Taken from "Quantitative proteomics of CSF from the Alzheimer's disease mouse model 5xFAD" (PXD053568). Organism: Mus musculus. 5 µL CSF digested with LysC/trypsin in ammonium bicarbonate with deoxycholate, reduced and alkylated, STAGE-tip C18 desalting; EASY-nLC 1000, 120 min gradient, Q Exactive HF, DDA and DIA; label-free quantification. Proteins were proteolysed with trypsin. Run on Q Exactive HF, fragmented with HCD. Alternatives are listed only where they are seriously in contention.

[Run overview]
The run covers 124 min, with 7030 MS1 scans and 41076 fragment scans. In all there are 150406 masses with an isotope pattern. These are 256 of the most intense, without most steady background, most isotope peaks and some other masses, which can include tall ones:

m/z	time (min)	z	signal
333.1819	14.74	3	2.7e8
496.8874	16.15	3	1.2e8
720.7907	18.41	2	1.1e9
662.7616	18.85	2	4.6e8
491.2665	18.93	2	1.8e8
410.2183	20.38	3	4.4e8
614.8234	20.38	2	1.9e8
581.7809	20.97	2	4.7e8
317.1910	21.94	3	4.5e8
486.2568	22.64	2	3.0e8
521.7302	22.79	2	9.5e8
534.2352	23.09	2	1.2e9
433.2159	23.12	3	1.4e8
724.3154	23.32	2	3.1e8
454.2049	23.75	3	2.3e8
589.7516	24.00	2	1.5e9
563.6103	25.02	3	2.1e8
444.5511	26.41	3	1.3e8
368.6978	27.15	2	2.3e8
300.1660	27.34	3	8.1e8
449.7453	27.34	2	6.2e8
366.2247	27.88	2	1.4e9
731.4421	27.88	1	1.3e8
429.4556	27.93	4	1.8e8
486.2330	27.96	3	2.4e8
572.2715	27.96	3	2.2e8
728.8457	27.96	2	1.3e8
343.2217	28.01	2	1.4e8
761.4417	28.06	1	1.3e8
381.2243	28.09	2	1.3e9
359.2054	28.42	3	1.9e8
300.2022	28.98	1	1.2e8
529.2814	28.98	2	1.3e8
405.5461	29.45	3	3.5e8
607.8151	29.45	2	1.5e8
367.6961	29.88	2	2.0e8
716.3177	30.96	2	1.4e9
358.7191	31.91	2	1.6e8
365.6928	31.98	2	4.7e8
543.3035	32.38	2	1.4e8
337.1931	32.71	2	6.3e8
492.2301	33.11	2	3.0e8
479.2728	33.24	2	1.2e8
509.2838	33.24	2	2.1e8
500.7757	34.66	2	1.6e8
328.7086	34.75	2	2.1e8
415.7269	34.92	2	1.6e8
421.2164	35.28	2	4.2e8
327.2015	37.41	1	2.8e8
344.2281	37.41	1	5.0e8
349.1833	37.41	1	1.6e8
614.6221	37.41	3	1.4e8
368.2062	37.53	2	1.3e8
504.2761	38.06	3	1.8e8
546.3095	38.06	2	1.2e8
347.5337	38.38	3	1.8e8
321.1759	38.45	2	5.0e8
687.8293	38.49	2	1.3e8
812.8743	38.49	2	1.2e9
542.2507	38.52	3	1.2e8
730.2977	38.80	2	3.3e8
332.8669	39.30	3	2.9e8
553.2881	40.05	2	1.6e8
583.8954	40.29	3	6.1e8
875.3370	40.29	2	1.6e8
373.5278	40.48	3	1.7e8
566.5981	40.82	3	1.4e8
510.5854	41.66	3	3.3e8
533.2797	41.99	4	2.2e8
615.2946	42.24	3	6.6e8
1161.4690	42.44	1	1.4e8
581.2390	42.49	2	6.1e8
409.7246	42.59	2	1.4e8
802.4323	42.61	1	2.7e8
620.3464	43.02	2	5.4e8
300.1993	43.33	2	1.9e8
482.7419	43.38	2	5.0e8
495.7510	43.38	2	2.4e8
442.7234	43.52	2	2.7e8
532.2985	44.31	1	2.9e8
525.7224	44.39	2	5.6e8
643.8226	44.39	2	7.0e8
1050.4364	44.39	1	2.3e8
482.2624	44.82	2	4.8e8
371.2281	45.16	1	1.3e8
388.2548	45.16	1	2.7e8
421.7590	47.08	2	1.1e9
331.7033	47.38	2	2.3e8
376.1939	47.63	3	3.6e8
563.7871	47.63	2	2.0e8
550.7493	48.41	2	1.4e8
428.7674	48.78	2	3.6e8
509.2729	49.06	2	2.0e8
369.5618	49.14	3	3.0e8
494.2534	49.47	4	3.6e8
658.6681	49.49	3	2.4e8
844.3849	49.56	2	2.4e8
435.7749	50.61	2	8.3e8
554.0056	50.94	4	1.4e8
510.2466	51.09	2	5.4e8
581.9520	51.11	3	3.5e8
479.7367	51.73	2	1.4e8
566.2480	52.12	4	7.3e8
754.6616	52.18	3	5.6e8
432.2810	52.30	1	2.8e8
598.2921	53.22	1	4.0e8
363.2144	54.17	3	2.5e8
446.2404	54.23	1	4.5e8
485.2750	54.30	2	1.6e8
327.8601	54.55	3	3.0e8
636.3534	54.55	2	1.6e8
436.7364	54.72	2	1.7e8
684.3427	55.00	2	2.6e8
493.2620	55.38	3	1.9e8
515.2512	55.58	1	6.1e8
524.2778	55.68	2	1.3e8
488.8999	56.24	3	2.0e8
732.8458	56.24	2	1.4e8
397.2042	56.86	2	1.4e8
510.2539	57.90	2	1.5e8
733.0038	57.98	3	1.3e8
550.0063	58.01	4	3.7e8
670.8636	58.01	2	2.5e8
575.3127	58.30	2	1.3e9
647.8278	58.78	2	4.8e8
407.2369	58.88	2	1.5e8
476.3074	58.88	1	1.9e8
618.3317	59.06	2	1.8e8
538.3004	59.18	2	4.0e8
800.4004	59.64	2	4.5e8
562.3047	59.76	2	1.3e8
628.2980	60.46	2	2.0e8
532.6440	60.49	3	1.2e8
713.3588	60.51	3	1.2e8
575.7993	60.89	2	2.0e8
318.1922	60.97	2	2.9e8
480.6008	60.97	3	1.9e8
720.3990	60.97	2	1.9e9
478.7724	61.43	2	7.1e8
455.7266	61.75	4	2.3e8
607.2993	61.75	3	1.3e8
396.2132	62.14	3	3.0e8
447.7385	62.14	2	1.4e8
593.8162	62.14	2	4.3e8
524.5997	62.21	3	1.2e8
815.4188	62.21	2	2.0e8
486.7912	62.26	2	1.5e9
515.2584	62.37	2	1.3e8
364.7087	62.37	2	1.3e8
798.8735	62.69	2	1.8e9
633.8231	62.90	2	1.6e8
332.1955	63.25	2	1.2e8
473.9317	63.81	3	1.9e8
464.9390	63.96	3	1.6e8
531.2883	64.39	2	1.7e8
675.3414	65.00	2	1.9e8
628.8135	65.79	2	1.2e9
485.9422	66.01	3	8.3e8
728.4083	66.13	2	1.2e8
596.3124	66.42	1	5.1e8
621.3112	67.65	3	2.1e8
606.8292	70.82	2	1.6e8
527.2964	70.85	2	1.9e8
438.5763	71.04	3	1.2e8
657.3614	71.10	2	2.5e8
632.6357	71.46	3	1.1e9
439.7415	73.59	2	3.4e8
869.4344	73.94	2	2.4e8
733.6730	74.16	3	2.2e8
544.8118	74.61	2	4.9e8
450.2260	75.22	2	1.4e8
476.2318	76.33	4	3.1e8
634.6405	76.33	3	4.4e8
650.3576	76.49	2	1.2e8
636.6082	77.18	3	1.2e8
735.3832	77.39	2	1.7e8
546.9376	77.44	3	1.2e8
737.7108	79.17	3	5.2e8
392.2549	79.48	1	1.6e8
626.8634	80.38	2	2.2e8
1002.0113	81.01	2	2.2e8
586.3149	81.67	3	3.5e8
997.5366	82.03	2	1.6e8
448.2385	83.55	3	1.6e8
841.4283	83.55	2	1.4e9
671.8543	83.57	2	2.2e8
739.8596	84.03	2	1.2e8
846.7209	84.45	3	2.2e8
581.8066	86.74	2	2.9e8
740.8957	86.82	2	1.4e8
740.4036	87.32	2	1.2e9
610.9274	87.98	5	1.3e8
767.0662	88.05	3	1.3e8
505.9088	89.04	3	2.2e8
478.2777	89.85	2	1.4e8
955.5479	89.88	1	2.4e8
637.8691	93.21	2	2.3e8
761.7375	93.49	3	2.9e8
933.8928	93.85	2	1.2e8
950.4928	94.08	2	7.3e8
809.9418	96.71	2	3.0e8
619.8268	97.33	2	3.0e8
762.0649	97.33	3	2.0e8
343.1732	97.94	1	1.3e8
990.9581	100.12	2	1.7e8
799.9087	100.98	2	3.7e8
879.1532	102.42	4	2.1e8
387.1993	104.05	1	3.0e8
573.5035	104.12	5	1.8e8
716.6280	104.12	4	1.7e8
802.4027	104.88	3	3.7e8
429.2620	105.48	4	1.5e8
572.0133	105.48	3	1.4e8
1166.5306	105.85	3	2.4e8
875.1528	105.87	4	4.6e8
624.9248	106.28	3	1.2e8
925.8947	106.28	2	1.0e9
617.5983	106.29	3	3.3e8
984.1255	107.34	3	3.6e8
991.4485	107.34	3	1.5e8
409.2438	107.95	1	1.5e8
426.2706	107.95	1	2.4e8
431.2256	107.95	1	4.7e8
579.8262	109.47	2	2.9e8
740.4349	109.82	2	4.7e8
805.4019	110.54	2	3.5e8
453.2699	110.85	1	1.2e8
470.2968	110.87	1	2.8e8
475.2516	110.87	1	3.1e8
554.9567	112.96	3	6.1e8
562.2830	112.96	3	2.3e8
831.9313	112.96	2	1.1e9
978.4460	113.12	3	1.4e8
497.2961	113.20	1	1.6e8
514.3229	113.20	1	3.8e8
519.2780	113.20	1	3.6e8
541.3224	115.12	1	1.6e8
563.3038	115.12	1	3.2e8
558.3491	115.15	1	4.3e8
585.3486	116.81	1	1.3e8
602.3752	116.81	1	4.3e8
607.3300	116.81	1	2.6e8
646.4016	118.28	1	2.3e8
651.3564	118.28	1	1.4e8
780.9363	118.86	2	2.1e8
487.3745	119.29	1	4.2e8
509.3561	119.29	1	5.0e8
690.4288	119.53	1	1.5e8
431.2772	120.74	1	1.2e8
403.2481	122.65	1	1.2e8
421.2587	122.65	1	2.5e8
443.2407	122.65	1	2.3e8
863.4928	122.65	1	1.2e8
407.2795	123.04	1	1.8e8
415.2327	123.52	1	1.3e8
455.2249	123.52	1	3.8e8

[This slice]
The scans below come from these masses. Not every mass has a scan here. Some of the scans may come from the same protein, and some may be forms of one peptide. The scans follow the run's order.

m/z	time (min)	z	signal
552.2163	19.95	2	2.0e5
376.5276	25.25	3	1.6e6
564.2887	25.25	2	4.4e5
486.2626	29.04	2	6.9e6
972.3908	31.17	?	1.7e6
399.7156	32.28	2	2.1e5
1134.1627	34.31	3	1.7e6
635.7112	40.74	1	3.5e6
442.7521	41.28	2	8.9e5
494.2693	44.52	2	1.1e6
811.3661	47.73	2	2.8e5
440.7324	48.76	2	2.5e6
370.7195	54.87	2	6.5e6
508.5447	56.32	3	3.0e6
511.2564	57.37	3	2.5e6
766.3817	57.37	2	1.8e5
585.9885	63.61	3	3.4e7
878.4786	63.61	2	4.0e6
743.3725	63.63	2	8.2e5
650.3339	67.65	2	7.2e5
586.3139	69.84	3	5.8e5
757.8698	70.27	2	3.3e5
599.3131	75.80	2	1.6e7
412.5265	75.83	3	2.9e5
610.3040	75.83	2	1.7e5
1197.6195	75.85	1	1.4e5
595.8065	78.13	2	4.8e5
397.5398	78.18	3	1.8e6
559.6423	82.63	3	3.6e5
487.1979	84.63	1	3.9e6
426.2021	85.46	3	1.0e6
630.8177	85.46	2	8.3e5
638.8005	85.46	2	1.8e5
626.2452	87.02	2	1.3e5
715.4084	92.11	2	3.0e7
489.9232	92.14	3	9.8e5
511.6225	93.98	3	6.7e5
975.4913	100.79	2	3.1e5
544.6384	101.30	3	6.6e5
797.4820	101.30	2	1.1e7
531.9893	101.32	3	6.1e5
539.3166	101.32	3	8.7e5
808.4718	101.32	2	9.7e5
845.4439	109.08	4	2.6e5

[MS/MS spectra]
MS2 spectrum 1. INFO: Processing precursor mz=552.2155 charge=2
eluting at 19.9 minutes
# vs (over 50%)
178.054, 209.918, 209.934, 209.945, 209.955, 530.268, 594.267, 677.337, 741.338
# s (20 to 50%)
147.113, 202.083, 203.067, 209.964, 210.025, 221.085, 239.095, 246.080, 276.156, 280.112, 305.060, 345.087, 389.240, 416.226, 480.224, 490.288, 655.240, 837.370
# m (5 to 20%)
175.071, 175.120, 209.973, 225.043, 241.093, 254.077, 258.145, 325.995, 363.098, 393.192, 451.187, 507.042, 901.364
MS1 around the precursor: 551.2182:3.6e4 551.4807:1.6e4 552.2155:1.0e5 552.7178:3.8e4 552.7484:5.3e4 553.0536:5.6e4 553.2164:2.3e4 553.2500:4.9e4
Shortlist:
- DSC(+57.02)FNSAM(+15.99)R (prob. 99%)
Interpreted peaks:
m/z 175.07: a2
m/z 175.12: y1
m/z 203.07: b2
m/z 345.09: b3-H2O
m/z 363.10: b3
m/z 393.19: y3
m/z 416.23: y4-CH4SO
m/z 451.19: y7^2
m/z 480.22: y4
m/z 530.27: y5-CH4SO
m/z 594.27: y5
m/z 677.34: y6-CH4SO
m/z 741.34: y6
m/z 837.37: y7-CH4SO
m/z 901.36: y7

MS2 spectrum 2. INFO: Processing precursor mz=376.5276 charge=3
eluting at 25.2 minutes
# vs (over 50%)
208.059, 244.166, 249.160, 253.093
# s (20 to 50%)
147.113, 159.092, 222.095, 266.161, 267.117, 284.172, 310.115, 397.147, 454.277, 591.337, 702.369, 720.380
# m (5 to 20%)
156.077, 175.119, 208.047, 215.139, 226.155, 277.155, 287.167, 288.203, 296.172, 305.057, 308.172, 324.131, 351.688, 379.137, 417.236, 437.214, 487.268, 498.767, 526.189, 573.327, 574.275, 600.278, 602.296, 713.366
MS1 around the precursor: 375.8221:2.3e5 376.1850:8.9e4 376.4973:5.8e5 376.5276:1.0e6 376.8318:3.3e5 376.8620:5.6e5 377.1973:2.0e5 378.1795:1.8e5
Shortlist:
- MYIEHGIHK (prob. 99%)
Interpreted peaks:
m/z 147.11: y1
m/z 266.16: y2-H2O
m/z 267.12: a2
m/z 284.17: y2
m/z 296.17: y5^2
m/z 308.17: HGI internal
m/z 324.13: EHG internal
m/z 351.69: y6-H2O^2
m/z 417.24: y7^2
m/z 437.21: IEHG internal
m/z 454.28: y4
m/z 498.77: y8^2
m/z 591.34: y5
m/z 702.37: y6-H2O
m/z 720.38: y6

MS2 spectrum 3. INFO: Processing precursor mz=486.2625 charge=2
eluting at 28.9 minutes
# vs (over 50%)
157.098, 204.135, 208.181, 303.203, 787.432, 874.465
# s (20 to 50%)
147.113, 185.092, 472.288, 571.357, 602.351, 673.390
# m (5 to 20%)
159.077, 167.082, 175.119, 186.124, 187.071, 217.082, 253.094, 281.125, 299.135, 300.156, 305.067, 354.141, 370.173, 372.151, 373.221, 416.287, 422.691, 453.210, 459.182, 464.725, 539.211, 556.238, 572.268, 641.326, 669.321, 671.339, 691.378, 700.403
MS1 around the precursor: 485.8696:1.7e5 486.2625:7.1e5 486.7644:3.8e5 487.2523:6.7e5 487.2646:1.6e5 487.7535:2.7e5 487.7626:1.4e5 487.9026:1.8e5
Shortlist:
- PSNADALVGK (prob. 99%)
Interpreted peaks:
m/z 147.11: y1
m/z 157.10: a2
m/z 159.08: AD-CO internal
m/z 167.08: b2-H2O
m/z 185.09: b2
m/z 186.12: y2-H2O
m/z 187.07: AD internal
m/z 204.14: y2
m/z 281.13: b3-H2O
m/z 299.14: b3
m/z 300.16: DAL internal
m/z 303.20: y3
m/z 370.17: b4
m/z 372.15: NADA internal
m/z 416.29: y4
m/z 539.21: b6-NH3
m/z 556.24: b6
m/z 602.35: y6
m/z 641.33: a7
m/z 669.32: b7
m/z 673.39: y7
m/z 787.43: y8
m/z 874.47: y9

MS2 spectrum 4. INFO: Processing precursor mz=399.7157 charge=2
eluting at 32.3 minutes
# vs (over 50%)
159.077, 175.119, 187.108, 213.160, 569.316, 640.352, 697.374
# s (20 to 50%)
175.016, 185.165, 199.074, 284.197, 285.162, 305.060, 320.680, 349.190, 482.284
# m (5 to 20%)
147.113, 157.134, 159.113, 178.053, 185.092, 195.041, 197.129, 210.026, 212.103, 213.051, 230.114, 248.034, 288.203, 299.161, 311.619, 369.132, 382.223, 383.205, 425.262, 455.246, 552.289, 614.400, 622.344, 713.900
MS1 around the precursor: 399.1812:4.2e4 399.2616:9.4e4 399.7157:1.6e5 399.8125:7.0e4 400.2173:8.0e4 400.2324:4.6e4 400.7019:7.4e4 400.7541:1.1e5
Shortlist:
- TGASGHLR (prob. 99%)
Interpreted peaks:
m/z 159.08: b2
m/z 175.12: y1
m/z 212.10: b3-H2O
m/z 230.11: b3
m/z 285.16: y5^2
m/z 288.20: y2
m/z 320.68: y6^2
m/z 349.19: y7^2
m/z 425.26: y3
m/z 482.28: y4
m/z 552.29: y5-NH3
m/z 569.32: y5
m/z 622.34: y6-H2O
m/z 640.35: y6
m/z 697.37: y7

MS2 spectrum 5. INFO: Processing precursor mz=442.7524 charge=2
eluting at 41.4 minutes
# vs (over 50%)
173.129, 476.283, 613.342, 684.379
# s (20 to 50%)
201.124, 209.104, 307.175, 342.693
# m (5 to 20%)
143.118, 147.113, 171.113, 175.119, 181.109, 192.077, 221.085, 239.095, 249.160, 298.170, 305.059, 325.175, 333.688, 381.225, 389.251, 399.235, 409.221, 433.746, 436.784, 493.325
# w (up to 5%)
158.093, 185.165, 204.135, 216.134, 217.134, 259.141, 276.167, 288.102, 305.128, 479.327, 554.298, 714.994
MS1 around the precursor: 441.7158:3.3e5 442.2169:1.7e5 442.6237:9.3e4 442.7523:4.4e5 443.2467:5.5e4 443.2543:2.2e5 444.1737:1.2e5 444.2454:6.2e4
Shortlist:
- SLAHSLTR (prob. 99%)
Interpreted peaks:
m/z 158.09: y1-NH3
m/z 173.13: a2
m/z 175.12: y1
m/z 181.11: AH-CO internal
m/z 201.12: b2
m/z 209.10: AH internal
m/z 259.14: y2-NH3
m/z 276.17: y2
m/z 298.17: y5-H2O^2
m/z 307.18: y5^2
m/z 333.69: y6-H2O^2
m/z 342.69: y6^2
m/z 381.23: a4
m/z 389.25: y3
m/z 399.24: y7^2
m/z 409.22: b4
m/z 433.75: precursor-H2O^2
m/z 476.28: y4
m/z 613.34: y5
m/z 684.38: y6

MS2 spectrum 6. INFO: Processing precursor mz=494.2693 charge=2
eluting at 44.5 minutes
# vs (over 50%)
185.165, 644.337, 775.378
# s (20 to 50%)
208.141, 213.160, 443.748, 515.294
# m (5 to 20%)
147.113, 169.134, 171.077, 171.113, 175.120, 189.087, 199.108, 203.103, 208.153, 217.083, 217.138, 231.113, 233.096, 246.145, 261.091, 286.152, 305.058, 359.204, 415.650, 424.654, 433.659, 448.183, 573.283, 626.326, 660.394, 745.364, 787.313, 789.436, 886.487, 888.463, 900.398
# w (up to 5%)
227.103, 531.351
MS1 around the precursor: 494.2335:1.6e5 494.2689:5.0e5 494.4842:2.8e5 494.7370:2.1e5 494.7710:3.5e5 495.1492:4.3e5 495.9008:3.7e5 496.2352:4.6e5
Shortlist:
- VLMEGVRPS (prob. 99%)
Interpreted peaks:
m/z 185.17: a2
m/z 203.10: y2
m/z 213.16: b2
m/z 233.10: ME-CO internal
m/z 261.09: ME internal
m/z 359.20: y3
m/z 515.29: y5
m/z 626.33: y6-H2O
m/z 644.34: y6
m/z 775.38: y7
m/z 888.46: y8

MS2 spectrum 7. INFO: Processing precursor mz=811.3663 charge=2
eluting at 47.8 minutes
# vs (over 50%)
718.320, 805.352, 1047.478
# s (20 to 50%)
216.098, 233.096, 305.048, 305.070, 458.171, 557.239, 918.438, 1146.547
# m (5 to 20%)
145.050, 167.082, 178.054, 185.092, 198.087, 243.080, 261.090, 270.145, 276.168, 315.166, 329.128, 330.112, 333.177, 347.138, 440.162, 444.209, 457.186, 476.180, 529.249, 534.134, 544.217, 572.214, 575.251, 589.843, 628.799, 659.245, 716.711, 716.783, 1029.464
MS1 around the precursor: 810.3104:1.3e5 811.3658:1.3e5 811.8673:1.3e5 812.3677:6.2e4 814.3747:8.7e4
Shortlist:
- EMSQVEISPC(+57.02)QADK (prob. 99%)
Interpreted peaks:
m/z 167.08: SP-H2O internal
m/z 185.09: SP internal
m/z 198.09: SQ-H2O internal
m/z 216.10: SQ internal
m/z 233.10: a2
m/z 243.08: b2-H2O
m/z 261.09: b2
m/z 315.17: y3-H2O
m/z 329.13: MSQ-H2O internal
m/z 330.11: b3-H2O
m/z 333.18: y3
m/z 347.14: MSQ internal
m/z 444.21: y4-NH3
m/z 457.19: PC(+57.02)QA internal
m/z 458.17: b4-H2O
m/z 476.18: b4
m/z 557.24: b5-H2O
m/z 572.21: PC(+57.02)QAD internal
m/z 575.25: b5
m/z 628.80: y11-H2O^2
m/z 718.32: y6
m/z 805.35: y7
m/z 918.44: y8
m/z 1029.46: y9-H2O
m/z 1047.48: y9
m/z 1146.55: y10

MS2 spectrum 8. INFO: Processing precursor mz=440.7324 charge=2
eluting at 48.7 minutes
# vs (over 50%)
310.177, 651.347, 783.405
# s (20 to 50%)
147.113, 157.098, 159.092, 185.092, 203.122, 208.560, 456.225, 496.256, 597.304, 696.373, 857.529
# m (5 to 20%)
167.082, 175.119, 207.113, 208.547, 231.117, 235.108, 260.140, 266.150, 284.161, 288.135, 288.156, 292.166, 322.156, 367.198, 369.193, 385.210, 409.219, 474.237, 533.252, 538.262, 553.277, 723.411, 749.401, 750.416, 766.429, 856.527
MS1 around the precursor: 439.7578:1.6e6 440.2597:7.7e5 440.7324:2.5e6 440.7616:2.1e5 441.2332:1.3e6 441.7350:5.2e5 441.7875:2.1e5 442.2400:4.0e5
Shortlist:
- PSVTWYK (prob. 99%)
Interpreted peaks:
m/z 147.11: y1
m/z 157.10: a2
m/z 159.09: immonium W
m/z 167.08: b2-H2O
m/z 185.09: b2
m/z 260.14: TW-CO internal
m/z 266.15: b3-H2O
m/z 284.16: b3
m/z 288.14: TW internal
m/z 288.16: SVT internal
m/z 292.17: y2-H2O
m/z 310.18: y2
m/z 367.20: b4-H2O
m/z 385.21: b4
m/z 474.24: SVTW internal
m/z 496.26: y3
m/z 553.28: b5-H2O
m/z 597.30: y4
m/z 696.37: y5
m/z 783.41: y6

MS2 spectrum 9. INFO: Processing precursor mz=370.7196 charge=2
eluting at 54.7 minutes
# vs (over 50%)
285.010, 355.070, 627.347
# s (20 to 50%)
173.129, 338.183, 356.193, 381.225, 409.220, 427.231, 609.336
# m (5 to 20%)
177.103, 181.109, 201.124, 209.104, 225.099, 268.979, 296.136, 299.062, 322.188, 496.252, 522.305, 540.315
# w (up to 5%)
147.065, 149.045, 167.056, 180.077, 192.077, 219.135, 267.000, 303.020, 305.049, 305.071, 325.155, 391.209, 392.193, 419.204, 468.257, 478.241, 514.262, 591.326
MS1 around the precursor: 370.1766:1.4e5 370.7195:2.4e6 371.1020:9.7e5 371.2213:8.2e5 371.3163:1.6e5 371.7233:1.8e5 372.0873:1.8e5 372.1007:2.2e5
Shortlist:
- ISLAHSL (prob. 99%)
Interpreted peaks:
m/z 173.13: a2
m/z 181.11: AH-CO internal
m/z 201.12: b2
m/z 209.10: AH internal
m/z 219.14: y2
m/z 225.10: HS internal
m/z 296.14: AHS internal
m/z 322.19: LAH internal
m/z 338.18: y3-H2O
m/z 356.19: y3
m/z 409.22: y4-H2O
m/z 427.23: y4
m/z 522.31: b5
m/z 540.32: y5
m/z 591.33: b6-H2O
m/z 609.34: b6
m/z 627.35: y6

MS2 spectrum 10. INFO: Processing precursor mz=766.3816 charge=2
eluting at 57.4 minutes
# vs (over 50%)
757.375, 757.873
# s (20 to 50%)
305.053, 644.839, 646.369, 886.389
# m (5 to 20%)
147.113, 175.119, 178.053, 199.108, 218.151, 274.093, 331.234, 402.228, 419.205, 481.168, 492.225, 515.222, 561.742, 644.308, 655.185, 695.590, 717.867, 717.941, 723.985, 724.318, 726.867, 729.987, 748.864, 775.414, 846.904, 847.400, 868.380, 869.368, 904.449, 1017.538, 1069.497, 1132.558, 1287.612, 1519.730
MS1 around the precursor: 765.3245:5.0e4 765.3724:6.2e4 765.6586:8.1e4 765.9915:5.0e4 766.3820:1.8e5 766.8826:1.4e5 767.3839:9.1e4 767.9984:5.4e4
Shortlist:
- QDRDLEEPINFR (prob. 99%)
Interpreted peaks:
m/z 175.12: y1
m/z 419.21: y3-NH3
m/z 492.23: b8^2
m/z 515.22: b4
m/z 644.84: y10^2
m/z 646.37: y5
m/z 757.38: precursor-H2O^2
m/z 757.87: precursor-NH3^2
m/z 775.41: y6
m/z 868.38: b7-H2O
m/z 869.37: b7-NH3
m/z 886.39: b7
m/z 904.45: y7
m/z 1017.54: y8
m/z 1132.56: y9

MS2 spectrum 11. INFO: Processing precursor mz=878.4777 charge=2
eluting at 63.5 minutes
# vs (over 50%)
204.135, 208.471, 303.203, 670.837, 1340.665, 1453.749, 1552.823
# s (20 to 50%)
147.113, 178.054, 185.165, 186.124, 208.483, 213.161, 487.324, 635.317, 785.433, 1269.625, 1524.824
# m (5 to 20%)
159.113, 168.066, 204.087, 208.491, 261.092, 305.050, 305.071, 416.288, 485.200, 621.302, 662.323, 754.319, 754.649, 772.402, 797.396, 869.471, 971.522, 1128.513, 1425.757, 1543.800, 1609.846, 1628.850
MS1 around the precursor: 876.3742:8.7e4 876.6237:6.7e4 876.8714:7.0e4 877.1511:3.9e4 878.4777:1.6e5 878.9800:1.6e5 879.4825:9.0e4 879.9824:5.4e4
Relative to scan 6, this peptide measures about 768.42 Da heavier. The peaks in common include scan 6's b2. Shifted by that mass: scan 6's y2 to 971.52 (y10 here), y7 to 1543.80 (y15 here).
Shortlist:
- VLMEGVRPSNADALVGK (prob. 90%)
Interpreted peaks:
m/z 147.11: y1
m/z 185.17: a2
m/z 186.12: y2-H2O
m/z 204.14: y2
m/z 213.16: b2
m/z 261.09: ME internal
m/z 303.20: y3
m/z 416.29: y4
m/z 485.20: PSNAD internal
m/z 487.32: y5
m/z 635.32: b12^2
m/z 662.32: b13-NH3^2
m/z 670.84: b13^2
m/z 772.40: y15^2
m/z 785.43: b7
m/z 869.47: precursor-H2O^2
m/z 971.52: y10
m/z 1269.63: b12
m/z 1340.67: b13
m/z 1425.76: a14
m/z 1453.75: b14
m/z 1524.82: a15
m/z 1543.80: y15
m/z 1552.82: b15
m/z 1609.85: b16

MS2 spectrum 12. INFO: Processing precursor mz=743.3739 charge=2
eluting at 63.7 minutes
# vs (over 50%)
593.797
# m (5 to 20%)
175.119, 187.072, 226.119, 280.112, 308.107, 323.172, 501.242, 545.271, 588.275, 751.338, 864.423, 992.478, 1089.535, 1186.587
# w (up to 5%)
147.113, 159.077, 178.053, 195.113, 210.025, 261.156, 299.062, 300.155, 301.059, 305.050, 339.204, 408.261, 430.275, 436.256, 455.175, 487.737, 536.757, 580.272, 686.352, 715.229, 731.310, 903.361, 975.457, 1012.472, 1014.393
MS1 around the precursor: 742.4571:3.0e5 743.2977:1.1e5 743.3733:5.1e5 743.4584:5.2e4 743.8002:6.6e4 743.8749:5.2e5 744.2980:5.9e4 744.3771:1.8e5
Shortlist:
- DALPPQIYSPNDR (prob. 99%)
Interpreted peaks:
m/z 159.08: a2
m/z 175.12: y1
m/z 187.07: b2
m/z 195.11: PP internal
m/z 226.12: PQ internal
m/z 300.16: b3
m/z 323.17: PPQ internal
m/z 339.20: PQI internal
m/z 436.26: LPPQ internal
m/z 487.74: y8-H2O^2
m/z 501.24: y4
m/z 536.76: y9-NH3^2
m/z 545.27: y9^2
m/z 588.28: y5
m/z 593.80: y10^2
m/z 686.35: PPQIYS internal
m/z 751.34: y6
m/z 864.42: y7
m/z 975.46: y8-NH3
m/z 992.48: y8
m/z 1089.54: y9
m/z 1186.59: y10

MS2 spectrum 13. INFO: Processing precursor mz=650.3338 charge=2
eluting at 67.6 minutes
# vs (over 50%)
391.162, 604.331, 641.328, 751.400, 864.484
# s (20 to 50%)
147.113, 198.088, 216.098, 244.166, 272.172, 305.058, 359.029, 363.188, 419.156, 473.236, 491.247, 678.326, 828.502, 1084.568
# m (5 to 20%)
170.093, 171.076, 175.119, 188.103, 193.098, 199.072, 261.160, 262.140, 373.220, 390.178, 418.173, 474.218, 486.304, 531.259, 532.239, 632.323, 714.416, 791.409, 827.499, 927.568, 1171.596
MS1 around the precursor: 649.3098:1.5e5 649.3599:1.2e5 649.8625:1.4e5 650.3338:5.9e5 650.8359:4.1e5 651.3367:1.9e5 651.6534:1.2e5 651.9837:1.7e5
Shortlist:
- QSGYLFIQTDK (prob. 99%)
Interpreted peaks:
m/z 147.11: y1
m/z 188.10: a2
m/z 198.09: b2-H2O
m/z 199.07: b2-NH3
m/z 216.10: b2
m/z 261.16: LF internal
m/z 262.14: y2
m/z 363.19: y3
m/z 418.17: b4-H2O
m/z 419.16: b4-NH3
m/z 473.24: y4-H2O
m/z 474.22: y4-NH3
m/z 491.25: y4
m/z 531.26: b5-H2O
m/z 532.24: b5-NH3
m/z 604.33: y5
m/z 641.33: precursor-H2O^2
m/z 678.33: b6-H2O
m/z 751.40: y6
m/z 791.41: b7-H2O
m/z 864.48: y7
m/z 1084.57: y9
m/z 1171.60: y10

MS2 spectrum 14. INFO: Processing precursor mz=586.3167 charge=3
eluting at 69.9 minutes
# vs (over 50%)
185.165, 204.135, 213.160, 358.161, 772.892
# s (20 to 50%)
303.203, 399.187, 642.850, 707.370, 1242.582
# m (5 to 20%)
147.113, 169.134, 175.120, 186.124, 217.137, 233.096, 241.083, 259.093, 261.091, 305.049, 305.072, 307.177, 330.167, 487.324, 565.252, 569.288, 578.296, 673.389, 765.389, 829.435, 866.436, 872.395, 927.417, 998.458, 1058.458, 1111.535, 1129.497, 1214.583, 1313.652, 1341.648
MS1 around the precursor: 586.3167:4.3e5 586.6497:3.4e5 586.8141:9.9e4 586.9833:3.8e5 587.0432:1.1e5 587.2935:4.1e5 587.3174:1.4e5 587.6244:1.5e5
Relative to scan 11, the neutral mass is about 0.99 Da heavier. The peaks in common include that scan's b2, y1, y2, y3 and y5. Shifted by that mass, divided by the ion's charge: scan 11's b13 to 1341.65, y15^2 to 772.89.
Shortlist:
- VLMEGVRPSN(+0.98)ADALVGK (prob. 90%)
Interpreted peaks:
m/z 147.11: y1
m/z 185.17: a2
m/z 186.12: y2-H2O
m/z 204.14: y2
m/z 213.16: b2
m/z 233.10: ME-CO internal
m/z 261.09: ME internal
m/z 303.20: y3
m/z 487.32: y5
m/z 569.29: b11-H2O^2
m/z 578.30: b11^2
m/z 642.85: y13^2
m/z 673.39: y7
m/z 707.37: y14^2
m/z 772.89: y15^2
m/z 829.44: y16^2
m/z 1313.65: a13
m/z 1341.65: b13

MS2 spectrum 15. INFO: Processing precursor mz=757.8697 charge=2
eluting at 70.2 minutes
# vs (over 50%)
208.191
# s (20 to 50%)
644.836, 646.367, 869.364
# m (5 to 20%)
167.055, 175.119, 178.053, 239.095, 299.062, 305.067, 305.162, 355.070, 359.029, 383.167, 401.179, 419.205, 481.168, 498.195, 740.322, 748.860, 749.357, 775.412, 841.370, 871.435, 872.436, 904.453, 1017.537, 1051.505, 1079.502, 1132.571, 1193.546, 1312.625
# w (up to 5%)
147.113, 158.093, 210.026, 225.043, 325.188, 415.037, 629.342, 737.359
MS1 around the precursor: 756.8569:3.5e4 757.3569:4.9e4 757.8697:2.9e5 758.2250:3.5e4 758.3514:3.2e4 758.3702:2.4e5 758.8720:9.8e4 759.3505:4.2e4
Against scan 10, the neutral mass is about 17.02 Da lighter. Recurring here: scan 10's y1, y5, y6, y7, y8, y9 and y10^2. Shifted by that mass: scan 10's b4 to 498.20, b7 to 869.36.
Shortlist:
- (-17.03)-QDRDLEEPINFR (prob. 99%)
Interpreted peaks:
m/z 158.09: y1-NH3
m/z 175.12: y1
m/z 305.16: y2-NH3
m/z 325.19: PIN internal
m/z 383.17: b3
m/z 419.21: y3-NH3
m/z 481.17: b4-NH3
m/z 498.20: b4
m/z 629.34: y5-NH3
m/z 644.84: y10^2
m/z 646.37: y5
m/z 740.32: b6
m/z 748.86: precursor-H2O^2
m/z 749.36: precursor-NH3^2
m/z 775.41: y6
m/z 841.37: a7
m/z 869.36: b7
m/z 904.45: y7
m/z 1017.54: y8
m/z 1051.51: a9
m/z 1079.50: b9
m/z 1132.57: y9
m/z 1193.55: b10

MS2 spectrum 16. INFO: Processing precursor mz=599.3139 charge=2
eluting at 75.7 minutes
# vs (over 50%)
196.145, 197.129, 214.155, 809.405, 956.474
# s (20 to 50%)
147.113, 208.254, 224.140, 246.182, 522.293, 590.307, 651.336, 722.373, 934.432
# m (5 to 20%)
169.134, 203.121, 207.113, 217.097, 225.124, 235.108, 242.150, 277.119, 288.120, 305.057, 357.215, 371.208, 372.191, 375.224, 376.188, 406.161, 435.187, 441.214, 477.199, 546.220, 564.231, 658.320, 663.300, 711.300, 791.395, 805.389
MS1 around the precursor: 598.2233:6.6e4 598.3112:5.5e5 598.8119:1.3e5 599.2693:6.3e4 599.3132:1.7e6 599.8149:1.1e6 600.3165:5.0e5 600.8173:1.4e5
Shortlist:
- QIFSAEFEVK (prob. 99%)
Interpreted peaks:
m/z 147.11: y1
m/z 207.11: FS-CO internal
m/z 214.16: a2
m/z 217.10: FS-H2O internal
m/z 224.14: b2-H2O
m/z 225.12: b2-NH3
m/z 235.11: FS internal
m/z 242.15: b2
m/z 246.18: y2
m/z 277.12: EF internal
m/z 288.12: SAE internal
m/z 357.22: y3-H2O
m/z 371.21: b3-H2O
m/z 372.19: b3-NH3
m/z 375.22: y3
m/z 376.19: FEV internal
m/z 406.16: EFE internal
m/z 435.19: FSAE internal
m/z 477.20: AEFE internal
m/z 522.29: y4
m/z 590.31: precursor-H2O^2
m/z 651.34: y5
m/z 658.32: b6-H2O
m/z 722.37: y6
m/z 791.40: y7-H2O
m/z 805.39: b7-H2O
m/z 809.41: y7
m/z 934.43: b8-H2O
m/z 956.47: y8

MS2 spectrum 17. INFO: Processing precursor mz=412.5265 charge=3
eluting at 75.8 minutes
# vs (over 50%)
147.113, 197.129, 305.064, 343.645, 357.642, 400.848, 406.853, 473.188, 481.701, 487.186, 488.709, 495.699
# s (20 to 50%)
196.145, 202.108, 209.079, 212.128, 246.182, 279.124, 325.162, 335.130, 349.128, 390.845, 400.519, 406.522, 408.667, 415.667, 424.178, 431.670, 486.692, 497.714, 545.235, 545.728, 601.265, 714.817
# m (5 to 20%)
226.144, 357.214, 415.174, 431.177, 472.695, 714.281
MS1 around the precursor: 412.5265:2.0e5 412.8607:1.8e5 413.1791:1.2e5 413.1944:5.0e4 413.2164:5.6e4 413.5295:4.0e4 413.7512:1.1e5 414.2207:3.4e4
Shortlist:
- QIFSAEFEVK with a calcium ion in place of two protons (+37.947 Da); the site is not settled (prob. 90%)
Interpreted peaks:
m/z 147.11: y1
m/z 246.18: y2
m/z 357.21: y3-H2O
m/z 406.52: precursor-H2O^3
m/z 406.85: precursor-NH3^3
m/z 415.17: y7-H2O^2
m/z 415.67: y7-NH3^2
m/z 424.18: y7^2
m/z 488.71: y8-H2O^2
m/z 497.71: y8^2
m/z 714.28: b6

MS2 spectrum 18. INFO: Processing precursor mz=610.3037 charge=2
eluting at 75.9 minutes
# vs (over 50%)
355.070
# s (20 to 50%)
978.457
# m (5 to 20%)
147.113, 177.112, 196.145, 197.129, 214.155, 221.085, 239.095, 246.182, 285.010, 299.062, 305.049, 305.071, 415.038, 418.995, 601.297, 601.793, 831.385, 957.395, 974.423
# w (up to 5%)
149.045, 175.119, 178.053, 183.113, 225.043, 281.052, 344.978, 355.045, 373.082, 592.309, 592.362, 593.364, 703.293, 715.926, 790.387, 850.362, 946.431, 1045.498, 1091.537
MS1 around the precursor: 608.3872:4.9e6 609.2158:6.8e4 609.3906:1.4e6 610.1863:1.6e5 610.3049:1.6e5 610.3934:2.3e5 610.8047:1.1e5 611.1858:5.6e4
Relative to scan 16, the neutral mass is about 21.98 Da heavier. The peaks in common include that scan's y1 and y2. Moved by the same mass: scan 16's y7 to 831.39, y8 to 978.46.
Shortlist:
- QIFSAEFEVK + a sodium ion in place of a proton (+21.982 Da) (site open) (prob. 90%)
Interpreted peaks:
m/z 147.11: y1
m/z 214.16: a2
m/z 246.18: y2
m/z 601.30: precursor-H2O^2
m/z 601.79: precursor-NH3^2
m/z 831.39: y7
m/z 946.43: a8
m/z 957.40: b8-NH3
m/z 974.42: b8
m/z 978.46: y8
m/z 1091.54: y9

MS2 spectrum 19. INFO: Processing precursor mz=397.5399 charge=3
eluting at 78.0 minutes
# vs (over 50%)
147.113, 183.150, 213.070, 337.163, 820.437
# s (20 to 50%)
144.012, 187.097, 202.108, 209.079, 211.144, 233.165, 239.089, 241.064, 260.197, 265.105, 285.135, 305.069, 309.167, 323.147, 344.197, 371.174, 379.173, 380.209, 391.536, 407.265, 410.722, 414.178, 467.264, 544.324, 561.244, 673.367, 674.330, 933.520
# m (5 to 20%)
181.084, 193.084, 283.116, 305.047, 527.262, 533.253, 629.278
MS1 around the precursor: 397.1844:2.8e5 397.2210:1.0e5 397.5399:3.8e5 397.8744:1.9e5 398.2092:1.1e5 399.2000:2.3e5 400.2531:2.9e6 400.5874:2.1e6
Shortlist:
- C(+57.02)PLFEHFLK (prob. 99%)
Interpreted peaks:
m/z 147.11: y1
m/z 260.20: y2
m/z 344.20: y8^3
m/z 371.17: b3
m/z 391.54: precursor-H2O^3
m/z 407.27: y3
m/z 410.72: y6^2
m/z 414.18: FEH internal
m/z 467.26: y7^2
m/z 527.26: LFEH internal
m/z 544.32: y4
m/z 561.24: FEHF internal
m/z 629.28: b5-H2O
m/z 673.37: y5
m/z 820.44: y6
m/z 933.52: y7

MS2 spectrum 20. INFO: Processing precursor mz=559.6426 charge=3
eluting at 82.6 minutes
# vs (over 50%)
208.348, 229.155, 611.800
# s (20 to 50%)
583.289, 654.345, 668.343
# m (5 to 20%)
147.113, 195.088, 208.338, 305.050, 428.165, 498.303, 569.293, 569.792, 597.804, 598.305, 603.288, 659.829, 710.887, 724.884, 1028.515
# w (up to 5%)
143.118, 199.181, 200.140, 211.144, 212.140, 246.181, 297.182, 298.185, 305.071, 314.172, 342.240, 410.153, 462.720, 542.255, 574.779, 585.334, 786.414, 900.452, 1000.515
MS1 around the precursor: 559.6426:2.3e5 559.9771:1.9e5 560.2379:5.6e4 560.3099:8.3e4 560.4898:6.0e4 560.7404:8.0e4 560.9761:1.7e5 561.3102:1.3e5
Shortlist:
- RDILSSNNQHGILPL (prob. 99%)
Interpreted peaks:
m/z 195.09: HG internal
m/z 211.14: y2-H2O
m/z 229.16: y2
m/z 342.24: y3
m/z 498.30: b4
m/z 574.78: b10-NH3^2
m/z 583.29: b10^2
m/z 585.33: b5
m/z 603.29: b11-NH3^2
m/z 611.80: b11^2
m/z 659.83: b12-NH3^2
m/z 668.34: b12^2
m/z 724.88: b13^2
m/z 786.41: b7
m/z 900.45: b8
m/z 1000.52: a9
m/z 1028.52: b9

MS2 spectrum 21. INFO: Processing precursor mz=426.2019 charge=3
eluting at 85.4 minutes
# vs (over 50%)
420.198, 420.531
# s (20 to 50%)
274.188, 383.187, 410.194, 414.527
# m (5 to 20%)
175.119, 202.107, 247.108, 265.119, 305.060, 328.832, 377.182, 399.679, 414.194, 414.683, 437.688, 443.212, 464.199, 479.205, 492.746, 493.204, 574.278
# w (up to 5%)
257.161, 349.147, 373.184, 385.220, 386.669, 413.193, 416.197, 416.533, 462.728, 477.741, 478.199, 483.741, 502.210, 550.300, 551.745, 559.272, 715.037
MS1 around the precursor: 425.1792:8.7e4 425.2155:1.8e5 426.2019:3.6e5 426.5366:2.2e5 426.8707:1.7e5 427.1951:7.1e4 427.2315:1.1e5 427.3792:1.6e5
Shortlist:
- EYVLPSFEVR with a calcium ion in place of two protons (+37.947 Da); the site is not settled (prob. 90%)
Interpreted peaks:
m/z 175.12: y1
m/z 257.16: y2-NH3
m/z 265.12: a2
m/z 274.19: y2
m/z 328.83: y8^3
m/z 383.19: y9^3
m/z 386.67: y6^2
m/z 420.20: precursor-H2O^3
m/z 420.53: precursor-NH3^3
m/z 443.21: y7^2
m/z 483.74: y8-H2O^2
m/z 492.75: y8^2
m/z 574.28: y9^2

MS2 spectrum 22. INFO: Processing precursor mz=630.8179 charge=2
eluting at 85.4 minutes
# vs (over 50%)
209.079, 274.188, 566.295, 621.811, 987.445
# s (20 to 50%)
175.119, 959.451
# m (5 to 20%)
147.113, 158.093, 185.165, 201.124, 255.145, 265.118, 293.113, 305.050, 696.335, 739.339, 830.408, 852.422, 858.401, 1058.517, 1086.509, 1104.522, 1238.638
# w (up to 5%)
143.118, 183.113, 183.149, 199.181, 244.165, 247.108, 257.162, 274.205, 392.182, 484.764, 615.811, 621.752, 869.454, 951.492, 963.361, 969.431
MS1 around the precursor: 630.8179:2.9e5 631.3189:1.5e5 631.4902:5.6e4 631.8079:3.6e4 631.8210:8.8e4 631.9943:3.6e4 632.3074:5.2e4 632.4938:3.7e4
Against scan 21, the neutral mass is about 15.96 Da lighter. Shared peaks include scan 21's y1 and y2. Shifted by that mass, divided by the ion's charge: that scan's y8^2 to 484.76, y9^2 to 566.30.
Shortlist:
- EYVLPSFEVR and a sodium ion in place of a proton (+21.982 Da), position not fixed by the fragments (prob. 90%)
Interpreted peaks:
m/z 158.09: y1-NH3
m/z 175.12: y1
m/z 257.16: y2-NH3
m/z 265.12: a2
m/z 274.19: y2
m/z 293.11: b2
m/z 392.18: b3
m/z 484.76: y8^2
m/z 566.30: y9^2
m/z 621.81: precursor-H2O^2
m/z 739.34: y6-NH3
m/z 852.42: y7-NH3
m/z 869.45: y7
m/z 951.49: y8-NH3
m/z 959.45: a8
m/z 969.43: b8-H2O
m/z 987.45: b8
m/z 1058.52: a9
m/z 1086.51: b9

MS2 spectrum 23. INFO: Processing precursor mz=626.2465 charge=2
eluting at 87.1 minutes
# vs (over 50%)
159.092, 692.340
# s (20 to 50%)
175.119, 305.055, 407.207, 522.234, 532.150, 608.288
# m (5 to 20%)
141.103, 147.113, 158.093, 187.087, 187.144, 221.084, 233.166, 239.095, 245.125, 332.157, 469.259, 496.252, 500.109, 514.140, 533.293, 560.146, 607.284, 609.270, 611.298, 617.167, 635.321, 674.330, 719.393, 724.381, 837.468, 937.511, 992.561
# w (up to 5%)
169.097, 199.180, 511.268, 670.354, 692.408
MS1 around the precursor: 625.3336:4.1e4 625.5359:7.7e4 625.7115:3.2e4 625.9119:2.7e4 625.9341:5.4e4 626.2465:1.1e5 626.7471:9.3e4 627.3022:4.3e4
Shortlist:
- C(+39.99)DDWGLDTMR (prob. 65%)
Interpreted peaks:
m/z 158.09: y1-NH3
m/z 159.09: immonium W
m/z 175.12: y1
m/z 407.21: y3
m/z 522.23: y4
m/z 532.15: a4
m/z 560.15: b4
m/z 617.17: b5
m/z 635.32: y5
m/z 674.33: y6-H2O
m/z 692.34: y6

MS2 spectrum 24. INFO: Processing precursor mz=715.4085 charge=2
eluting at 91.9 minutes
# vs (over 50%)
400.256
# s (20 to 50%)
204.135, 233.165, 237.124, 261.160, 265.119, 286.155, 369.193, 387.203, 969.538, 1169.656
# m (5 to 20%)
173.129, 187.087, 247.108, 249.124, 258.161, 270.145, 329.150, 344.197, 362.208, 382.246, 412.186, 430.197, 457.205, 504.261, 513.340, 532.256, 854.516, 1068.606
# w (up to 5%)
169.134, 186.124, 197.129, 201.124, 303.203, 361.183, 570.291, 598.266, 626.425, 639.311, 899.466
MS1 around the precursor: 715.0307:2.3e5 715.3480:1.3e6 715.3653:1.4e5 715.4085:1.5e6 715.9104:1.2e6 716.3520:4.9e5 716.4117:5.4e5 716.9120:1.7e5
Shortlist:
- IFTVDNNLLPVGK (prob. 99%)
Interpreted peaks:
m/z 169.13: PV-CO internal
m/z 173.13: TV-CO internal
m/z 186.12: y2-H2O
m/z 197.13: PV internal
m/z 201.12: TV internal
m/z 204.14: y2
m/z 233.17: a2
m/z 249.12: FT internal
m/z 261.16: b2
m/z 303.20: y3
m/z 344.20: b3-H2O
m/z 362.21: b3
m/z 382.25: y4-H2O
m/z 400.26: y4
m/z 430.20: TVDN internal
m/z 457.21: DNNL internal
m/z 513.34: y5
m/z 626.43: y6
m/z 854.52: y8
m/z 899.47: b8-H2O
m/z 969.54: y9
m/z 1068.61: y10
m/z 1169.66: y11

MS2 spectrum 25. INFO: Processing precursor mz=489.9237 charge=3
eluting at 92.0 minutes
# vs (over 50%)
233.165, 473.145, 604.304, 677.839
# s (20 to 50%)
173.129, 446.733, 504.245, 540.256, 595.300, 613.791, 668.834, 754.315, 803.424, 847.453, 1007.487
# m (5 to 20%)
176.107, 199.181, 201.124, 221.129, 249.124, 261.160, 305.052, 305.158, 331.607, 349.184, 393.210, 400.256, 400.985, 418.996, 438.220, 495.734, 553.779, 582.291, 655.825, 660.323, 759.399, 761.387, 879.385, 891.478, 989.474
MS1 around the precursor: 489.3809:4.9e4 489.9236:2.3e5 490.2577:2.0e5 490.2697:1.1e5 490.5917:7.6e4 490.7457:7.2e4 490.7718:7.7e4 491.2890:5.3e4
Shortlist:
- IFTVDNNLLPVGK, carrying a calcium ion in place of two protons (+37.947 Da) at an undetermined site (prob. 40%)
Interpreted peaks:
m/z 173.13: TV-CO internal
m/z 201.12: TV internal
m/z 221.13: FT-CO internal
m/z 233.17: a2
m/z 249.12: FT internal
m/z 261.16: b2
m/z 400.26: y4
m/z 495.73: y9-NH3^2
m/z 504.25: y9^2
m/z 553.78: y10^2
m/z 595.30: y11-H2O^2
m/z 604.30: y11^2
m/z 668.83: y12-H2O^2
m/z 677.84: y12^2
m/z 989.47: y9-H2O
m/z 1007.49: y9

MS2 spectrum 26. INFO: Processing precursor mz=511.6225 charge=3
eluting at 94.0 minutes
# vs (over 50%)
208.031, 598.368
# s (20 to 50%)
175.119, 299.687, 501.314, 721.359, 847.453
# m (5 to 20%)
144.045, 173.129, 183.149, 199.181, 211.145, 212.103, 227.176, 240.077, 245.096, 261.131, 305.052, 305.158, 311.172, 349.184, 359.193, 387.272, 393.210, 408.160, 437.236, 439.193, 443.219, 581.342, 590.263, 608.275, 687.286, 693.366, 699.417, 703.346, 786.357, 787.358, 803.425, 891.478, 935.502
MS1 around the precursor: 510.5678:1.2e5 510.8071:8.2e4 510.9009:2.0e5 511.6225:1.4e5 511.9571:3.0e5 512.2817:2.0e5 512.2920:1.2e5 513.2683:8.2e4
Shortlist:
- IPM(+15.99)YSIITPNVLR (prob. 98%)
Interpreted peaks:
m/z 175.12: y1
m/z 183.15: a2
m/z 199.18: II-CO internal
m/z 211.15: b2
m/z 212.10: PN internal
m/z 227.18: II internal
m/z 245.10: PM(+15.99) internal
m/z 299.69: y5^2
m/z 311.17: PNV internal
m/z 387.27: y3
m/z 408.16: PM(+15.99)Y internal
m/z 501.31: y4
m/z 581.34: y5-NH3
m/z 590.26: b5-H2O
m/z 598.37: y5
m/z 608.28: b5
m/z 693.37: a6
m/z 699.42: y6
m/z 703.35: b6-H2O
m/z 721.36: b6

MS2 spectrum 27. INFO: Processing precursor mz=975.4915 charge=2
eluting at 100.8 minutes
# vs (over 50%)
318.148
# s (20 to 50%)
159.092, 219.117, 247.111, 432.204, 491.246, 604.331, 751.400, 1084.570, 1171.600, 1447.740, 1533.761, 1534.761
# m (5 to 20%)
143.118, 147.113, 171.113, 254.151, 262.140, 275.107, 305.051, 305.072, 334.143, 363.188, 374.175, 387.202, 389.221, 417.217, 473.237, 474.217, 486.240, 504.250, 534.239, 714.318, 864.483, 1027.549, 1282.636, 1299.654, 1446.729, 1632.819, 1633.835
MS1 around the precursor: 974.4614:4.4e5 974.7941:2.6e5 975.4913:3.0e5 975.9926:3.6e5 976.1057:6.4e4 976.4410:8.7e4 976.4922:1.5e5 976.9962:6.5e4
Compared with scan 13, the neutral mass is about 650.32 Da heavier. The peaks in common include that scan's y2, y3, y4, y5, y6, y7, y9 and y10.
Shortlist:
- AVM(+15.99)VSFQSGYLFIQTDK (prob. 99%)
Interpreted peaks:
m/z 143.12: a2
m/z 147.11: y1
m/z 171.11: b2
m/z 219.12: VM(+15.99)-CO internal
m/z 247.11: VM(+15.99) internal
m/z 254.15: b3-CH4SO
m/z 262.14: y2
m/z 318.15: b3
m/z 334.14: M(+15.99)VS internal
m/z 363.19: y3
m/z 389.22: a4
m/z 417.22: b4
m/z 473.24: y4-H2O
m/z 474.22: y4-NH3
m/z 486.24: b5-H2O
m/z 491.25: y4
m/z 504.25: b5
m/z 604.33: y5
m/z 751.40: y6
m/z 864.48: y7
m/z 1027.55: y8
m/z 1084.57: y9
m/z 1171.60: y10
m/z 1282.64: y11-NH3
m/z 1299.65: y11
m/z 1446.73: y12
m/z 1447.74: y12+i
m/z 1533.76: y13
m/z 1534.76: y13+i
m/z 1632.82: y14
m/z 1633.84: y14+i

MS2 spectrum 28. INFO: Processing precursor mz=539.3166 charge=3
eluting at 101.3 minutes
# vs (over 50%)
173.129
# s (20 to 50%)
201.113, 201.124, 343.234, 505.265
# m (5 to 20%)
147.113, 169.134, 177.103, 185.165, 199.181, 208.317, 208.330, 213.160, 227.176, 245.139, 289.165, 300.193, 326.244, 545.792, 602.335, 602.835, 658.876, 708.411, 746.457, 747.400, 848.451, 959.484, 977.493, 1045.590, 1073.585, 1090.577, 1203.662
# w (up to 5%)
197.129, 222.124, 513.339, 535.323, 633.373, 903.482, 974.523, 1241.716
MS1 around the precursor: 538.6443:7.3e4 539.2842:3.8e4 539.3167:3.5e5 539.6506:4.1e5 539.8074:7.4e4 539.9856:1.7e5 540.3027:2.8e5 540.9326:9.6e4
Shortlist: unknown

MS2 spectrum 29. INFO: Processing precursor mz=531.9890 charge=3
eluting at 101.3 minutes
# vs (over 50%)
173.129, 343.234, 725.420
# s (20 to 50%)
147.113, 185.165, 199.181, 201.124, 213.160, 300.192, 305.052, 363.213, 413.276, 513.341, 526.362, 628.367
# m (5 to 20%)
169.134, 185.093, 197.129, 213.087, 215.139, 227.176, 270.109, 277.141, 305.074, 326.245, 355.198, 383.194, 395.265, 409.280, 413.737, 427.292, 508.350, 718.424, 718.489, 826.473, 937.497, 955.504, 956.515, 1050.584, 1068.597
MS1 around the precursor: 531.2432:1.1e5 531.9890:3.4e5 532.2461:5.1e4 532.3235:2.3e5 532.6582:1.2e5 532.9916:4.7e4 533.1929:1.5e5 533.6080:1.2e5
Shortlist:
- TVVILIETPDGIPVK (prob. 99%)
Interpreted peaks:
m/z 147.11: y1
m/z 169.13: PV-CO internal
m/z 173.13: a2
m/z 185.09: PD-CO internal
m/z 185.17: VI-CO internal
m/z 197.13: PV internal
m/z 199.18: IL-CO internal
m/z 201.12: b2
m/z 213.09: PD internal
m/z 213.16: VI internal
m/z 227.18: IL internal
m/z 270.11: PDG internal
m/z 300.19: b3
m/z 326.25: VIL internal
m/z 343.23: y3
m/z 363.21: y7^2
m/z 383.19: PDGI internal
m/z 395.27: b4-H2O
m/z 413.28: b4
m/z 413.74: y8^2
m/z 508.35: b5-H2O
m/z 513.34: y5
m/z 526.36: b5
m/z 628.37: y6
m/z 725.42: y7
m/z 826.47: y8
m/z 937.50: y9-H2O
m/z 955.50: y9
m/z 956.52: y9+i
m/z 1050.58: y10-H2O
m/z 1068.60: y10

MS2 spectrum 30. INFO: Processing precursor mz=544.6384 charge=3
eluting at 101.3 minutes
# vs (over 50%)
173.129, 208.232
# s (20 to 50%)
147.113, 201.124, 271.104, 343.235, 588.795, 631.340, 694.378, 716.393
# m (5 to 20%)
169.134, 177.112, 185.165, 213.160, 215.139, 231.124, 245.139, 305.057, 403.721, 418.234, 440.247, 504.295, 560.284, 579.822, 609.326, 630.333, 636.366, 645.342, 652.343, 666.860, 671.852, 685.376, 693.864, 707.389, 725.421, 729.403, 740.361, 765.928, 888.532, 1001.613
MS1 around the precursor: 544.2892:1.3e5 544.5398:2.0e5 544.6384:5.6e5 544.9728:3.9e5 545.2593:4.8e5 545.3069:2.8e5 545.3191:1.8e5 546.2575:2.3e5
Shortlist:
- TVVILIETPDGIPVK, carrying a calcium ion in place of two protons (+37.947 Da) at an undetermined site (prob. 40%)
Interpreted peaks:
m/z 147.11: y1
m/z 173.13: a2
m/z 201.12: b2
m/z 343.24: y3
m/z 666.86: y12^2
m/z 707.39: y13-H2O^2
m/z 716.39: y13^2
m/z 725.42: y7
m/z 765.93: y14^2

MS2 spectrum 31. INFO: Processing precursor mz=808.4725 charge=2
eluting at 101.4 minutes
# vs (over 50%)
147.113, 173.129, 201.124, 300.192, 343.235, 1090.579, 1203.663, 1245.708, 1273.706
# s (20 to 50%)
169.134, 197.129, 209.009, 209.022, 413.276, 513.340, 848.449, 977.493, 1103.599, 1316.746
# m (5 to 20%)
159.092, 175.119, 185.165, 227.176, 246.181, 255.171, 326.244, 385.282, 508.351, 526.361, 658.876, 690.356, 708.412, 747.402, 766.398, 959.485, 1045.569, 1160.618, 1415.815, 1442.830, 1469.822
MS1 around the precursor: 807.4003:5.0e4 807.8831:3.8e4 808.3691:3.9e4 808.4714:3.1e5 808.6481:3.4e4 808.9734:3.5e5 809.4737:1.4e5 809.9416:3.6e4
Compared with scan 29, the neutral mass is about 21.99 Da heavier. The peaks in common include that scan's b2, b3, b4, b5, y1, y3 and y5. Moved by the same mass: scan 29's y7 to 747.40, y8 to 848.45, y9 to 977.49, y10 to 1090.58.
Shortlist:
- TVVILIETPDGIPVK plus a sodium ion in place of a proton (+21.982 Da), site not determined (prob. 90%)
Interpreted peaks:
m/z 147.11: y1
m/z 169.13: PV-CO internal
m/z 173.13: a2
m/z 197.13: PV internal
m/z 201.12: b2
m/z 227.18: IL internal
m/z 246.18: y2
m/z 300.19: b3
m/z 326.24: VIL internal
m/z 343.24: y3
m/z 385.28: a4
m/z 413.28: b4
m/z 508.35: b5-H2O
m/z 513.34: y5
m/z 526.36: b5
m/z 658.88: y12^2
m/z 708.41: y13^2
m/z 747.40: y7
m/z 848.45: y8
m/z 959.49: y9-H2O
m/z 977.49: y9
m/z 1090.58: y10
m/z 1103.60: b10
m/z 1160.62: b11
m/z 1203.66: y11
m/z 1245.71: a12
m/z 1273.71: b12
m/z 1316.75: y12
m/z 1415.82: y13
m/z 1469.82: b14

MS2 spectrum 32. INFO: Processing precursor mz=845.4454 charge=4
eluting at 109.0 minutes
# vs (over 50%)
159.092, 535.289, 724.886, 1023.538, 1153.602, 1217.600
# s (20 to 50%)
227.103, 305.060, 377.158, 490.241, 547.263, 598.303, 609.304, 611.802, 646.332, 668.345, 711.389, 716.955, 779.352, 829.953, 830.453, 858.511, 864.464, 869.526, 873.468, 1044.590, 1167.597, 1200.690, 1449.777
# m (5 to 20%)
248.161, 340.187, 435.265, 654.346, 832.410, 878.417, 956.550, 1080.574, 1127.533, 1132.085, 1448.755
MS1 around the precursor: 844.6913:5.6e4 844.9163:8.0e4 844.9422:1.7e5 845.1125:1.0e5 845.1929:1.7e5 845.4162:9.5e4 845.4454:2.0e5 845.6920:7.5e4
Shortlist:
- RDILSSNNQHGILPLSWNIPELVNM(+15.99)GQWK picked at isotope +3 (prob. 75%)
- RDILSSNNQHGILPLSWNIPELVNMGQW(+15.99)K picked at isotope +3 (prob. 15%)
Interpreted peaks under the best match:
m/z 159.09: immonium W
m/z 227.10: PE internal
m/z 340.19: IPE internal
m/z 598.30: PLSWN internal
m/z 609.30: y10^2
m/z 611.80: b11^2
m/z 668.35: b12^2
m/z 711.39: PLSWNI internal
m/z 724.89: b13^2
m/z 779.35: y6
m/z 829.95: b15^2
m/z 830.45: b15^2+i
m/z 864.46: b16-H2O^2
m/z 873.47: b16^2
m/z 878.42: y7
m/z 1023.54: b18^2
m/z 1153.60: y10-CH4SO
m/z 1217.60: y10
m/z 1448.76: b13

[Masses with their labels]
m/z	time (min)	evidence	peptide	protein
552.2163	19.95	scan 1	DSC(+57.02)FNSAM(+15.99)R	Il1rap
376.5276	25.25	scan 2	MYIEHGIHK	Il1rap
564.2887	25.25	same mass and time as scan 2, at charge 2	MYIEHGIHK	Il1rap
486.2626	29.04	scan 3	PSNADALVGK	C3
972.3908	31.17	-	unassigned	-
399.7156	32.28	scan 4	TGASGHLR	C3
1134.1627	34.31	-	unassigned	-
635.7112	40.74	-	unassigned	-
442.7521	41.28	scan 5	SLAHSLTR	C3
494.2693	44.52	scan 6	VLMEGVRPS	C3
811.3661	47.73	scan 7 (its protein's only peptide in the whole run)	EMSQVEISPC(+57.02)QADK	Tnfrsf1a (rests on one peptide)
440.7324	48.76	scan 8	PSVTWYK	Il1rap
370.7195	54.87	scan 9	ISLAHSL	C3 (or a close relative)
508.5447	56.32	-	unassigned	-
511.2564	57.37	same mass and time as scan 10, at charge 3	QDRDLEEPINFR	Il1rap
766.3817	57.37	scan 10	QDRDLEEPINFR	Il1rap
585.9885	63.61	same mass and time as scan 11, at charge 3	VLMEGVRPSNADALVGK	C3
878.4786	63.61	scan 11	VLMEGVRPSNADALVGK	C3
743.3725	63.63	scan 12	DALPPQIYSPNDR	Il1rap
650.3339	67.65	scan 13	QSGYLFIQTDK	C3
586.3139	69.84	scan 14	VLMEGVRPSN(+0.98)ADALVGK	C3
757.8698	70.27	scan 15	(-17.03)-QDRDLEEPINFR	Il1rap
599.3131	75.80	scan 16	QIFSAEFEVK	C3
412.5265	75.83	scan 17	QIFSAEFEVK and a calcium ion in place of two protons (+37.947 Da), position not fixed by the fragments	C3
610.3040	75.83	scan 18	QIFSAEFEVK with a sodium ion in place of a proton (+21.982 Da); the site is not settled	C3
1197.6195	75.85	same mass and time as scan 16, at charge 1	QIFSAEFEVK	C3
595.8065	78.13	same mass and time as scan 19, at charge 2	C(+57.02)PLFEHFLK	Il1rap
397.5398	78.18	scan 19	C(+57.02)PLFEHFLK	Il1rap
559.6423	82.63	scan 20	RDILSSNNQHGILPL	C3
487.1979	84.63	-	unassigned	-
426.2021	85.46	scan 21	EYVLPSFEVR + a calcium ion in place of two protons (+37.947 Da) (site open)	C3
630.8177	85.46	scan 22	EYVLPSFEVR and a sodium ion in place of a proton (+21.982 Da), position not fixed by the fragments	C3
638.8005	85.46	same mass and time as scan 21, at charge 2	EYVLPSFEVR, carrying a calcium ion in place of two protons (+37.947 Da) at an undetermined site	C3
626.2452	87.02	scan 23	C(+39.99)DDWGLDTMR (uncertain)	Il1rap, if the peptide is right
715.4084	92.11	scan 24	IFTVDNNLLPVGK	C3
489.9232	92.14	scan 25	IFTVDNNLLPVGK and a calcium ion in place of two protons (+37.947 Da), position not fixed by the fragments (only a guess)	C3, if the peptide is right
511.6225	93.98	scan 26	IPM(+15.99)YSIITPNVLR	C3
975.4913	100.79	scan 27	AVM(+15.99)VSFQSGYLFIQTDK	C3
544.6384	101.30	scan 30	TVVILIETPDGIPVK with a calcium ion in place of two protons (+37.947 Da); the site is not settled (only a guess)	C3, if the peptide is right
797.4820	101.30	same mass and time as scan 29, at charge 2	TVVILIETPDGIPVK	C3
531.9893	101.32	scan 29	TVVILIETPDGIPVK	C3
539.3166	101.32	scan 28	unassigned	-
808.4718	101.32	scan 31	TVVILIETPDGIPVK and a sodium ion in place of a proton (+21.982 Da), position not fixed by the fragments	C3
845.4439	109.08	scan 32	RDILSSNNQHGILPLSWNIPELVNM(+15.99)GQWK picked at isotope +3 (site uncertain)	C3

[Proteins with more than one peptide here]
- Scans 1, 2, 8, 10, 12, 15 and 19: 6 peptides of Interleukin-1 receptor accessory protein (Il1rap, Q61730). These scans cover residues 47-55, 75-86, 135-143, 149-157, 173-179 and 239-251 of its 570 residues. Scan 23 may belong here too.
- Scans 3, 4, 5, 6, 9, 11, 13, 14, 16, 17, 18, 20, 21, 22, 24, 26, 27, 29, 31 and 32: 15 peptides of Complement C3 (C3, P01027). These scans cover residues 25-37, 78-85, 121-137, 150-206, 217-236, 283-291 and 307-323 of its 1663 residues. 1 of the peptides could also come from a close relative. Scans 25 and 30 may belong here too.